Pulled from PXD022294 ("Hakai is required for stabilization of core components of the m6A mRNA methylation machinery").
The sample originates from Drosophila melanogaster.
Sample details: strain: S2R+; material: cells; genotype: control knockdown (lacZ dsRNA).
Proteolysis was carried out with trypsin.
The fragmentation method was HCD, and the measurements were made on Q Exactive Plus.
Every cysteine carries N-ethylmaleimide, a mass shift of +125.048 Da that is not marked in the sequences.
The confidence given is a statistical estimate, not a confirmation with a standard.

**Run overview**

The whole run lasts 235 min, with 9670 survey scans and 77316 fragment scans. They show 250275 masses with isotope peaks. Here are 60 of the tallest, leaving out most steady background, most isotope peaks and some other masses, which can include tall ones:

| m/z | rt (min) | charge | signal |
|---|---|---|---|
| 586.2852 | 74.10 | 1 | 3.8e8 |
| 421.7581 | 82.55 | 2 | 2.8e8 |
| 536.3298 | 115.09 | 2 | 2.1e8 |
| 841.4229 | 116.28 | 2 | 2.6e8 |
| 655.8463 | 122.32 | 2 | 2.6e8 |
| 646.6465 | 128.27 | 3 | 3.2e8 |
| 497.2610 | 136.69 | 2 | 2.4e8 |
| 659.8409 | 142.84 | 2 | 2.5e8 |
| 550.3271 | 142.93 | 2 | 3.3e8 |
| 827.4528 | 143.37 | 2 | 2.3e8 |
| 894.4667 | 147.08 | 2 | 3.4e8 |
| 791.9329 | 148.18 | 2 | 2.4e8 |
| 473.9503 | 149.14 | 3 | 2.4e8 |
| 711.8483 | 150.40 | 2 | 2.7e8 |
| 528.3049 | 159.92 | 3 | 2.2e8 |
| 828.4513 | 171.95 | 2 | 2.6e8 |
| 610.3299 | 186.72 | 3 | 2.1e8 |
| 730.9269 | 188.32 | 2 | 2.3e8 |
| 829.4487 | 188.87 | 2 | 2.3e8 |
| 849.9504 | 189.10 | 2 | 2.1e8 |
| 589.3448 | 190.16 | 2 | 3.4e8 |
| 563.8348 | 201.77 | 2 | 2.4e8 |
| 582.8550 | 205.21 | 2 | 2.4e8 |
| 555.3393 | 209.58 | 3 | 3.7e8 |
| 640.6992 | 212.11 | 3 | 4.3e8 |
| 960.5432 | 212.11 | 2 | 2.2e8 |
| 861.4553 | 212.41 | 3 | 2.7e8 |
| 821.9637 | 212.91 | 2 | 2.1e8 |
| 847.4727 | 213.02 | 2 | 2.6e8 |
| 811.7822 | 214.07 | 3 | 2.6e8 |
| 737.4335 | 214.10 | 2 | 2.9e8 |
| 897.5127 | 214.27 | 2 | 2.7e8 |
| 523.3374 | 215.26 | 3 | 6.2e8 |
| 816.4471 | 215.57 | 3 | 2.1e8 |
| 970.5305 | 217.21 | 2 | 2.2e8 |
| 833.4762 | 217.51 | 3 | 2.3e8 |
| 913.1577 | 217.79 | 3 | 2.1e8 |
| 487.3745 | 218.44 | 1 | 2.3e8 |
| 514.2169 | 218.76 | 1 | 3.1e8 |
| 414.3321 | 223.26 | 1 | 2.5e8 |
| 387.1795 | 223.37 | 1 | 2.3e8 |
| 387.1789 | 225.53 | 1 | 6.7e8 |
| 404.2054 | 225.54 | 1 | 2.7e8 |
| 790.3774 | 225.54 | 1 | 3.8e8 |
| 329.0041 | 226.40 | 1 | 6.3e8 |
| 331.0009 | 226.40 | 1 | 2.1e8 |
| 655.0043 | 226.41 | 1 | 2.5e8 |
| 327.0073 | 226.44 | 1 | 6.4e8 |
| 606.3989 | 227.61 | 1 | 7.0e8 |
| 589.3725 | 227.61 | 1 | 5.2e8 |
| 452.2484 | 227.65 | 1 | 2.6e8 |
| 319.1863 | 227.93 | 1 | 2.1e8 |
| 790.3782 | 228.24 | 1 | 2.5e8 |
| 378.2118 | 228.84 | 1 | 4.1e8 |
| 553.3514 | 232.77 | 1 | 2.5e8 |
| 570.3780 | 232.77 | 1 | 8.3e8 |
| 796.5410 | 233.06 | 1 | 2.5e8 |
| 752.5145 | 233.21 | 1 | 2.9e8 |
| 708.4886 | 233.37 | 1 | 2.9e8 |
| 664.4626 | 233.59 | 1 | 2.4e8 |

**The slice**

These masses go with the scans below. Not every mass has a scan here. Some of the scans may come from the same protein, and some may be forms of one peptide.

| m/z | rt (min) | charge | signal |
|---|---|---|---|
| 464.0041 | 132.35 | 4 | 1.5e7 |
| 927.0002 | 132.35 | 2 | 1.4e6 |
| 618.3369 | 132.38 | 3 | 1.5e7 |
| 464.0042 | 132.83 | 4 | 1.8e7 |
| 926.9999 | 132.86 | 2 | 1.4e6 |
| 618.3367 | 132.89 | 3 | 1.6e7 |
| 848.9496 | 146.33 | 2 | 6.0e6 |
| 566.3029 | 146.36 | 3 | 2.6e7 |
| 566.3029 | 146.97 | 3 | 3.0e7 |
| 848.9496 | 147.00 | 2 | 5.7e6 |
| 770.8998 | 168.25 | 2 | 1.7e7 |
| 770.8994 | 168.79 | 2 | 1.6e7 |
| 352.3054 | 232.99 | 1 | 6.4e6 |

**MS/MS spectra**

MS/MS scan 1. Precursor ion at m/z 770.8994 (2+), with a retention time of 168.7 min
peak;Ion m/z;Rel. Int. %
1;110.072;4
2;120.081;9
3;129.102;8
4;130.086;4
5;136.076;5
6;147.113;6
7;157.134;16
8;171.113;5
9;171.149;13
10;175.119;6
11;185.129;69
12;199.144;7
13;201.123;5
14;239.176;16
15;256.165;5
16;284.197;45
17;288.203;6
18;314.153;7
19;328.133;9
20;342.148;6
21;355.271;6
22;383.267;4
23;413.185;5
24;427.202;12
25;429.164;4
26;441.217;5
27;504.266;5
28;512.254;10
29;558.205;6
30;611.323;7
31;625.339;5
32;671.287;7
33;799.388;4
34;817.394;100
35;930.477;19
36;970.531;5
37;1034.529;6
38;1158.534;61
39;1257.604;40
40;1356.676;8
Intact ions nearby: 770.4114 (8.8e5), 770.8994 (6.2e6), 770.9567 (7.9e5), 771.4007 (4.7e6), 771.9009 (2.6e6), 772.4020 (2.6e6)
Marked peaks: 147.113: y1+, 504.266: y4+, 817.394: y7+, 930.477: y8+, 1158.534: y9+, 1257.604: y10+, 1356.676: y11+, 185.129: b2+, 284.197: b3+, 383.267: b4+, 611.323: b5+, 129.102: y1-H2O+, 130.086: y1-NH3+, 799.388: y7-H2O+, 157.134: a2+, 355.271: a4+, 171.113: int. AV, 171.149: int. VV-CO, 199.144: int. VV, 314.153: int. CI-CO, 328.133: int. VC, 342.148: int. CI, 427.202: int. VVC, 429.164: int. PSED, 441.217: int. VCI, 558.205: int. PSEDE, 671.287: int. PSEDEL
Proposed sequence: IAVVCIPSEDELK
P(correct): 0.99
Source protein: Uncharacterized protein, isoform C (Dmel\CG30122, E1JGL8)

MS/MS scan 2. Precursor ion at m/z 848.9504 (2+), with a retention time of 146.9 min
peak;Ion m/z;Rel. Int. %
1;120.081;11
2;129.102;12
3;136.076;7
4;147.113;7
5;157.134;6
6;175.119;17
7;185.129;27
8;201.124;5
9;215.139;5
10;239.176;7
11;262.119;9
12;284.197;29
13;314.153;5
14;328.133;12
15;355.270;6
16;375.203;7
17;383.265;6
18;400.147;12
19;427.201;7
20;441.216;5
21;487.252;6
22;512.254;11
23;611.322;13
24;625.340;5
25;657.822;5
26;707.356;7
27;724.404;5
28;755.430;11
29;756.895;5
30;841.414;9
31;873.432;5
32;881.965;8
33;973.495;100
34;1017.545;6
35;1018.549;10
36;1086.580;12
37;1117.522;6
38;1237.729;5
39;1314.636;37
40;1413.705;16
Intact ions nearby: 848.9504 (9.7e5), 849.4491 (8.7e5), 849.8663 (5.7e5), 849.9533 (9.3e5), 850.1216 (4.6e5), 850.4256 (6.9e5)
Relative to scan 1, this peptide measures about 156.10 Da heavier. The peaks in common include scan 1's b2+, b3+, b4+ and b5+. Shifted by that mass: that scan's y7+ to 973.495 (y8+ here), y8+ to 1086.580 (y9+ here), y9+ to 1314.636 (y10+ here), y10+ to 1413.705 (y11+ here).
Marked peaks: 175.119: y1+, 973.495: y8+, 487.252: y8++, 1086.580: y9+, 1314.636: y10+, 657.822: y10++, 1413.705: y11+, 707.356: y11++, 756.895: y12++, 185.129: b2+, 284.197: b3+, 383.265: b4+, 611.322: b5+, 724.404: b6+, 157.134: a2+, 355.270: a4+, 328.133: int. VC, 427.201: int. VVC, 441.216: int. VCI
Proposed sequence: IAVVCIPSEDELKR
P(correct): 0.90
Source protein: Uncharacterized protein, isoform C (Dmel\CG30122, E1JGL8)

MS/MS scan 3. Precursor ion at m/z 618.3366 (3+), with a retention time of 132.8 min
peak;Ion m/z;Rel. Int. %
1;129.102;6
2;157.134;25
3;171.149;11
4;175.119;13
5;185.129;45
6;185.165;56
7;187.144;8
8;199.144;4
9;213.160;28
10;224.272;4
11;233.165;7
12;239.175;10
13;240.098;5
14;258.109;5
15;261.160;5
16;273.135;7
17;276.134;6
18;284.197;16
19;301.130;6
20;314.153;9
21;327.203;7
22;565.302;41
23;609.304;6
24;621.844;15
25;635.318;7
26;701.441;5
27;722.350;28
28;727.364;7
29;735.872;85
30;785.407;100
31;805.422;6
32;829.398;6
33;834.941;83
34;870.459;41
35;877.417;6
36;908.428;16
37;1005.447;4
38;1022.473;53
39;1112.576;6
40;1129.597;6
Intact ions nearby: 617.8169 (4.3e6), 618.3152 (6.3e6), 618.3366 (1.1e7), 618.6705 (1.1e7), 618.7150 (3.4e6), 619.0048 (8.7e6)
Relative to scan 2, the neutral mass is about 156.10 Da heavier. The peaks in common include scan 2's b2+, b3+ and y1+. Moved by the same mass, divided by the ion's charge: that scan's y8+ to 1129.597 (y9+ here), y8++ to 565.302 (y9++ here), y10++ to 735.872 (y11++ here), y11++ to 785.407 (y12++ here), y12++ to 834.941 (y13++ here).
Marked peaks: 175.119: y1+, 701.441: y5+, 1129.597: y9+, 565.302: y9++, 621.844: y10++, 735.872: y11++, 785.407: y12++, 834.941: y13++, 870.459: y14++, 185.129: b2+, 284.197: b3+, 1112.576: y9-NH3+, 727.364: y11-NH3++, 157.134: a2+, 171.149: int. VV-CO, 199.144: int. VV
Proposed sequence: IAVVCIPSEDELKRR
P(correct): 0.99
Source protein: Uncharacterized protein, isoform C (Dmel\CG30122, E1JGL8)

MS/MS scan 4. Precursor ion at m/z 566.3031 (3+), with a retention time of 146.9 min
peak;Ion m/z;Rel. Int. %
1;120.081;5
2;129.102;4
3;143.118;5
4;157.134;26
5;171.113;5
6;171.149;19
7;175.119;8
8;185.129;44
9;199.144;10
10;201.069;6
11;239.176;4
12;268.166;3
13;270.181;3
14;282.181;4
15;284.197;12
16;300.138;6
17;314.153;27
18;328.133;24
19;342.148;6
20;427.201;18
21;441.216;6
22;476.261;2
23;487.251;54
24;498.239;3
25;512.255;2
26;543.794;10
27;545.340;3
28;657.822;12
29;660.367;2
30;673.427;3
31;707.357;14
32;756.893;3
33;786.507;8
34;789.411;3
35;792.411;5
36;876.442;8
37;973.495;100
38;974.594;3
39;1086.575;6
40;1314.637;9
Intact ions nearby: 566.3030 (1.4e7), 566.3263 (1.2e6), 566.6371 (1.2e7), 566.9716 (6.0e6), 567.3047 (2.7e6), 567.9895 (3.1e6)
The same neutral mass as scan 2, in a different charge state and at about the same time. Recurring here: that scan's y1+, y8+, y8++, y9+, y10+, y10++, y11++ and y12++.
Marked peaks: 175.119: y1+, 545.340: y4+, 660.367: y5+, 789.411: y6+, 876.442: y7+, 973.495: y8+, 487.251: y8++, 1086.575: y9+, 543.794: y9++, 1314.637: y10+, 657.822: y10++, 707.357: y11++, 756.893: y12++, 792.411: y13++, 185.129: b2+, 284.197: b3+, 157.134: a2+, 143.118: int. AV-CO, 171.113: int. AV, 171.149: int. VV-CO, 199.144: int. VV, 270.181: int. AVV, 300.138: int. VC-CO, 314.153: int. CI-CO, 328.133: int. VC, 342.148: int. CI, 427.201: int. VVC, 441.216: int. VCI, 498.239: int. AVVC
Proposed sequence: IAVVCIPSEDELKR
P(correct): 0.99
Source protein: Uncharacterized protein, isoform C (Dmel\CG30122, E1JGL8)

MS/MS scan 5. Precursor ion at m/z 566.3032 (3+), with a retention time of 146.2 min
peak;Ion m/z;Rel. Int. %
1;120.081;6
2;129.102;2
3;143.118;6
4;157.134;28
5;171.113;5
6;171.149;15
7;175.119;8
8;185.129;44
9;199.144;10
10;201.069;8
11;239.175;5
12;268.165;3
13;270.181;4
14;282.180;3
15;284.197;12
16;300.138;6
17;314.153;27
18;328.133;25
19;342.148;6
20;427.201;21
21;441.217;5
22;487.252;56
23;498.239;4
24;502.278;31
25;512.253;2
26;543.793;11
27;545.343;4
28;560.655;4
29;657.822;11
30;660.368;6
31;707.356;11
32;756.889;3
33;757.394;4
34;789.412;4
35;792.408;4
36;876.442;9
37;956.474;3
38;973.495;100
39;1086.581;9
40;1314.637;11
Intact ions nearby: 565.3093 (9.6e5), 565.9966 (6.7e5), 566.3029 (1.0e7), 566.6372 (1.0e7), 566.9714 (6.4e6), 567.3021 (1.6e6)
Same precursor as scan 4. Recurring here: that scan's y8++, y9+, y9++, y10+, y10++, y11++, y12++ and y13++.
Marked peaks: 175.119: y1+, 545.343: y4+, 660.368: y5+, 789.412: y6+, 876.442: y7+, 973.495: y8+, 487.252: y8++, 1086.581: y9+, 543.793: y9++, 1314.637: y10+, 657.822: y10++, 707.356: y11++, 756.889: y12++, 792.408: y13++, 185.129: b2+, 284.197: b3+, 956.474: y8-NH3+, 157.134: a2+, 143.118: int. AV-CO, 171.113: int. AV, 171.149: int. VV-CO, 199.144: int. VV, 270.181: int. AVV, 300.138: int. VC-CO, 314.153: int. CI-CO, 328.133: int. VC, 342.148: int. CI, 427.201: int. VVC, 441.217: int. VCI, 498.239: int. AVVC, 757.394: y12++ 13C
Proposed sequence: IAVVCIPSEDELKR
P(correct): 0.99
Source protein: Uncharacterized protein, isoform C (Dmel\CG30122, E1JGL8)

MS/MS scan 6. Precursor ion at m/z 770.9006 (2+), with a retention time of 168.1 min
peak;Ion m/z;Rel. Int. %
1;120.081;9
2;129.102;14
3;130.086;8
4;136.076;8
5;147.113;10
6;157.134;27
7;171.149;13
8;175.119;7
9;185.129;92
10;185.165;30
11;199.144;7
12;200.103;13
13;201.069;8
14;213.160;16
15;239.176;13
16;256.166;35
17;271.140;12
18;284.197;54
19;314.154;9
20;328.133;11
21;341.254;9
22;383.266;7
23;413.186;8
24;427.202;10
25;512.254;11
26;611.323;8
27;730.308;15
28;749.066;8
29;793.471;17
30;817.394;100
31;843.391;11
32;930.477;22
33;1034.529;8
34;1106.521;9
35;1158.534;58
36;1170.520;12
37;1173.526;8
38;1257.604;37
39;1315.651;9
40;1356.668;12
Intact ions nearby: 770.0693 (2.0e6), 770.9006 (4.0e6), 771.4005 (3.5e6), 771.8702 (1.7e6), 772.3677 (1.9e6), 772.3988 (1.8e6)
The same precursor as scan 1. Shared peaks include scan 1's b4+, b5+, y1+, y7+, y8+, y9+, y10+ and y11+.
Marked peaks: 147.113: y1+, 817.394: y7+, 930.477: y8+, 1158.534: y9+, 1257.604: y10+, 1356.668: y11+, 185.129: b2+, 284.197: b3+, 383.266: b4+, 611.323: b5+, 129.102: y1-H2O+, 130.086: y1-NH3+, 157.134: a2+, 171.149: int. VV-CO, 199.144: int. VV, 328.133: int. VC, 427.202: int. VVC
Proposed sequence: IAVVCIPSEDELK
P(correct): 0.99
Source protein: Uncharacterized protein, isoform C (Dmel\CG30122, E1JGL8)

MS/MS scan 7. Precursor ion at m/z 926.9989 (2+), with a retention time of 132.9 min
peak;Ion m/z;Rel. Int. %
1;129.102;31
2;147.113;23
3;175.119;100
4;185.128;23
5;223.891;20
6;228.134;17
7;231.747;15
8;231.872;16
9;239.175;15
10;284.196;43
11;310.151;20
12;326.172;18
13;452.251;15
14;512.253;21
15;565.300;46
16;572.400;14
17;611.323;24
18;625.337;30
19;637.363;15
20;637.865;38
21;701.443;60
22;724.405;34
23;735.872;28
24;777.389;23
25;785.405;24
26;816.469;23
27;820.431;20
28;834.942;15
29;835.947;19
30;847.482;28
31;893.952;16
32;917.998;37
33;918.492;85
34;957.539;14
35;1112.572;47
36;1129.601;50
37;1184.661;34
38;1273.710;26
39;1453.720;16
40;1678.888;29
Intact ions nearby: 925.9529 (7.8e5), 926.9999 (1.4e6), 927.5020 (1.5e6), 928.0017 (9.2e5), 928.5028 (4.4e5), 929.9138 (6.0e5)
The same neutral mass as scan 3, at another charge and at about the same time. Recurring here: that scan's b3+, y1+, y5+, y9+, y9++, y11++, y12++ and y13++.
Marked peaks: 175.119: y1+, 572.400: y4+, 701.443: y5+, 816.469: y6+, 1129.601: y9+, 565.300: y9++, 735.872: y11++, 785.405: y12++, 834.942: y13++, 185.128: b2+, 284.196: b3+, 611.323: b5+, 724.405: b6+, 1678.888: b14+, 1112.572: y9-NH3+, 1453.720: y11-NH3+, 917.998: p-H2O++, 918.492: p-NH3++
Proposed sequence: IAVVCIPSEDELKRR
P(correct): 0.99
Source protein: Uncharacterized protein, isoform C (Dmel\CG30122, E1JGL8)

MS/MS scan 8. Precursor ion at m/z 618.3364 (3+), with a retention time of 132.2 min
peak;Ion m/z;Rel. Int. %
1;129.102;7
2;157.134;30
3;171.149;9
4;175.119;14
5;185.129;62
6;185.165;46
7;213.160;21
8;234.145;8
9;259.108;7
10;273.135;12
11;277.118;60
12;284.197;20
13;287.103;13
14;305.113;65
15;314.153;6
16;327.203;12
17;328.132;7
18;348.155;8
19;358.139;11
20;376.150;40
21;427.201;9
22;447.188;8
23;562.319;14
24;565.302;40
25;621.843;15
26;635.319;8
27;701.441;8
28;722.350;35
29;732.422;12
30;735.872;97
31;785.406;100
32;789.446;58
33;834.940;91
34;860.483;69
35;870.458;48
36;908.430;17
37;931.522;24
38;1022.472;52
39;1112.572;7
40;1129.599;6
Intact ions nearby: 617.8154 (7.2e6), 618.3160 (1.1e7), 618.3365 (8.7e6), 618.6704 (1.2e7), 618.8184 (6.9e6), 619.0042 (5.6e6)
The same precursor as scan 3. The peaks in common include that scan's y5+, y9+, y9++, y10++, y11++, y12++, y13++ and y14++.
Marked peaks: 175.119: y1+, 701.441: y5+, 1129.599: y9+, 565.302: y9++, 621.843: y10++, 735.872: y11++, 785.406: y12++, 834.940: y13++, 870.458: y14++, 185.129: b2+, 284.197: b3+, 1112.572: y9-NH3+, 157.134: a2+, 328.132: int. VC, 427.201: int. VVC
Proposed sequence: IAVVCIPSEDELKRR
P(correct): 0.99
Source protein: Uncharacterized protein, isoform C (Dmel\CG30122, E1JGL8)

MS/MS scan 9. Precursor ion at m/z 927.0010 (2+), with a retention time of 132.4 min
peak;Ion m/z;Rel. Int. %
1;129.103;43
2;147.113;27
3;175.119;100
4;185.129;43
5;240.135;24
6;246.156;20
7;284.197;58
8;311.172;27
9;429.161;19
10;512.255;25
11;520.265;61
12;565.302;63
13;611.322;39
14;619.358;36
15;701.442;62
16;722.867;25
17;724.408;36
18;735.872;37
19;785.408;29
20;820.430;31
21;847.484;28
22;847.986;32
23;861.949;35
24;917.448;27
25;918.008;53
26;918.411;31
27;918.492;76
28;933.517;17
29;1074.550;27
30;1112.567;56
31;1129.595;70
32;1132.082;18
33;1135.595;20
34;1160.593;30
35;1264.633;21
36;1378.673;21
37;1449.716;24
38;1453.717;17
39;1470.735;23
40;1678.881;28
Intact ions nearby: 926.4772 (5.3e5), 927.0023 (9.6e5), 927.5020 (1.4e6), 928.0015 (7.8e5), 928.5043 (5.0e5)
Same neutral mass as scan 8, at another charge and at about the same time. The peaks in common include that scan's b2+, b3+, y1+, y5+, y9+, y9++, y11++ and y12++.
Marked peaks: 175.119: y1+, 701.442: y5+, 1129.595: y9+, 565.302: y9++, 1470.735: y11+, 735.872: y11++, 785.408: y12++, 185.129: b2+, 284.197: b3+, 611.322: b5+, 724.408: b6+, 1678.881: b14+, 1112.567: y9-NH3+, 1453.717: y11-NH3+, 861.949: y14-NH3++, 918.492: p-NH3++, 429.161: int. PSED
Proposed sequence: IAVVCIPSEDELKRR
P(correct): 0.99
Source protein: Uncharacterized protein, isoform C (Dmel\CG30122, E1JGL8)

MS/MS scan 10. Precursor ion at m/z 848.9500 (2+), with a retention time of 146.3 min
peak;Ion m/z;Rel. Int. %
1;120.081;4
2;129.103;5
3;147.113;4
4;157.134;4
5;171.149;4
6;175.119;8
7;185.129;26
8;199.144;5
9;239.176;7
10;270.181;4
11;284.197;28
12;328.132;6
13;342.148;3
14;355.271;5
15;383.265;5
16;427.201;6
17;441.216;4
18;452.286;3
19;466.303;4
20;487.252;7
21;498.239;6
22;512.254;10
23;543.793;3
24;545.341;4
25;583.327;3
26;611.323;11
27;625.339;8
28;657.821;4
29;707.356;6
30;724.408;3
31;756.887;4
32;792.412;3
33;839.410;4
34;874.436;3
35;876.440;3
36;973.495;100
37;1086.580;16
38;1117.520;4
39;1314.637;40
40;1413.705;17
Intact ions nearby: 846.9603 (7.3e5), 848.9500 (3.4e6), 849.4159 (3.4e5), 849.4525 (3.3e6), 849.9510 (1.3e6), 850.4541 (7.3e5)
Same precursor as scan 2. Shared peaks include scan 2's y8+, y8++, y9+, y10+, y10++, y11+, y11++ and y12++.
Marked peaks: 175.119: y1+, 545.341: y4+, 876.440: y7+, 973.495: y8+, 487.252: y8++, 1086.580: y9+, 543.793: y9++, 1314.637: y10+, 657.821: y10++, 1413.705: y11+, 707.356: y11++, 756.887: y12++, 792.412: y13++, 185.129: b2+, 284.197: b3+, 383.265: b4+, 611.323: b5+, 724.408: b6+, 157.134: a2+, 355.271: a4+, 583.327: a5+, 171.149: int. VV-CO, 199.144: int. VV, 270.181: int. AVV, 328.132: int. VC, 342.148: int. CI, 427.201: int. VVC, 441.216: int. VCI, 498.239: int. AVVC
Proposed sequence: IAVVCIPSEDELKR
P(correct): 0.99
Source protein: Uncharacterized protein, isoform C (Dmel\CG30122, E1JGL8)

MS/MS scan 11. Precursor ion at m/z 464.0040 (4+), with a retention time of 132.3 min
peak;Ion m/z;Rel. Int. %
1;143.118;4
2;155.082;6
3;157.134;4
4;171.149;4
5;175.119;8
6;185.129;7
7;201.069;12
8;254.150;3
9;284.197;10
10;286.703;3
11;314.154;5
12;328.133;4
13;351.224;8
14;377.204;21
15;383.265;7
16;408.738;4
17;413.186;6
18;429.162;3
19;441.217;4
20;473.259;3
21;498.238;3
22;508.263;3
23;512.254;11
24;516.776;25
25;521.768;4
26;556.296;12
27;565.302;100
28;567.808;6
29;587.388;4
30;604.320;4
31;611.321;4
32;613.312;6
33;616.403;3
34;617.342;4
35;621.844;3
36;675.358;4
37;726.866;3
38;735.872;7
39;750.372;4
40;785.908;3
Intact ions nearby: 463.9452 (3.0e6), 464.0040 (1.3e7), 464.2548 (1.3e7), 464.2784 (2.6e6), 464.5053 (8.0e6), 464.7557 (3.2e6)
Same neutral mass as scan 8, at another charge and at about the same time. The peaks in common include scan 8's b2+, b3+, y1+, y9++, y10++ and y11++.
Marked peaks: 175.119: y1+, 286.703: y4++, 351.224: y5++, 408.738: y6++, 473.259: y7++, 516.776: y8++, 565.302: y9++, 377.204: y9+++, 621.844: y10++, 735.872: y11++, 185.129: b2+, 284.197: b3+, 383.265: b4+, 611.321: b5+, 508.263: y8-NH3++, 556.296: y9-H2O++, 726.866: y11-H2O++, 157.134: a2+, 328.133: int. VC, 429.162: int. PSED, 441.217: int. VCI, 498.238: int. AVVC
Proposed sequence: IAVVCIPSEDELKRR
P(correct): 0.99
Source protein: Uncharacterized protein, isoform C (Dmel\CG30122, E1JGL8)

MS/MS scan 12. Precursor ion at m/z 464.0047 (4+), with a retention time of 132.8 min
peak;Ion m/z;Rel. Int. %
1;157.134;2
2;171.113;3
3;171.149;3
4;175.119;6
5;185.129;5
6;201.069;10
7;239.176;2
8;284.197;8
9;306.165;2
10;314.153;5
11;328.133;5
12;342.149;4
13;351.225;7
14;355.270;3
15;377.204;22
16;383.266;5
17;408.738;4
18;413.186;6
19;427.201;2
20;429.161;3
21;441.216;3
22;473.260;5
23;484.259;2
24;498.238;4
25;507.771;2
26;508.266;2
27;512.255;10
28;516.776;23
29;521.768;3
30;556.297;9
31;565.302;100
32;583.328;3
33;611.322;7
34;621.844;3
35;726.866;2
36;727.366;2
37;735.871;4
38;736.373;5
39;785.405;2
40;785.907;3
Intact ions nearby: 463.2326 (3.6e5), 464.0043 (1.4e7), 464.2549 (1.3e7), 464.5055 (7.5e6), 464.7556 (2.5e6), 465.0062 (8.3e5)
Same neutral mass as scan 3, at another charge and at about the same time. Recurring here: that scan's b2+, b3+, y1+, y9++, y10++, y11++ and y12++.
Marked peaks: 175.119: y1+, 351.225: y5++, 408.738: y6++, 473.260: y7++, 516.776: y8++, 565.302: y9++, 377.204: y9+++, 621.844: y10++, 735.871: y11++, 785.405: y12++, 185.129: b2+, 284.197: b3+, 383.266: b4+, 611.322: b5+, 507.771: y8-H2O++, 508.266: y8-NH3++, 556.297: y9-H2O++, 726.866: y11-H2O++, 727.366: y11-NH3++, 157.134: a2+, 355.270: a4+, 583.328: a5+, 171.113: int. AV, 314.153: int. CI-CO, 328.133: int. VC, 342.149: int. CI, 427.201: int. VVC, 429.161: int. PSED, 441.216: int. VCI, 498.238: int. AVVC, 736.373: y11++ 13C, 785.907: y12++ 13C
Proposed sequence: IAVVCIPSEDELKRR
P(correct): 0.99
Source protein: Uncharacterized protein, isoform C (Dmel\CG30122, E1JGL8)

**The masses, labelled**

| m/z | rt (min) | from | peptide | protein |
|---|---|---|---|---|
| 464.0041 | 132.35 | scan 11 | IAVVCIPSEDELKRR | Uncharacterized protein, isoform C (E1JGL8) |
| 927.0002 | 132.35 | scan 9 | IAVVCIPSEDELKRR | Uncharacterized protein, isoform C (E1JGL8) |
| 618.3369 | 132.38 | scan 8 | IAVVCIPSEDELKRR | Uncharacterized protein, isoform C (E1JGL8) |
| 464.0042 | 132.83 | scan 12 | IAVVCIPSEDELKRR | Uncharacterized protein, isoform C (E1JGL8) |
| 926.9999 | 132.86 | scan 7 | IAVVCIPSEDELKRR | Uncharacterized protein, isoform C (E1JGL8) |
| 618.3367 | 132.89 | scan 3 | IAVVCIPSEDELKRR | Uncharacterized protein, isoform C (E1JGL8) |
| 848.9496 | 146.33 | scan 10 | IAVVCIPSEDELKR | Uncharacterized protein, isoform C (E1JGL8) |
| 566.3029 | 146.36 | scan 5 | IAVVCIPSEDELKR | Uncharacterized protein, isoform C (E1JGL8) |
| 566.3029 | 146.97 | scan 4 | IAVVCIPSEDELKR | Uncharacterized protein, isoform C (E1JGL8) |
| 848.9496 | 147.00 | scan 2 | IAVVCIPSEDELKR | Uncharacterized protein, isoform C (E1JGL8) |
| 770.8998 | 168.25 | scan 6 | IAVVCIPSEDELK | Uncharacterized protein, isoform C (E1JGL8) |
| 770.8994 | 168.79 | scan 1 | IAVVCIPSEDELK | Uncharacterized protein, isoform C (E1JGL8) |
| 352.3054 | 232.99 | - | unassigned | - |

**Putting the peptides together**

- Scans 1, 2, 3, 4, 5, 6, 7, 8, 9, 10, 11 and 12: 3 peptides of Uncharacterized protein, isoform C (Dmel\CG30122, E1JGL8). These scans cover residues 813-827 of its 1272 residues.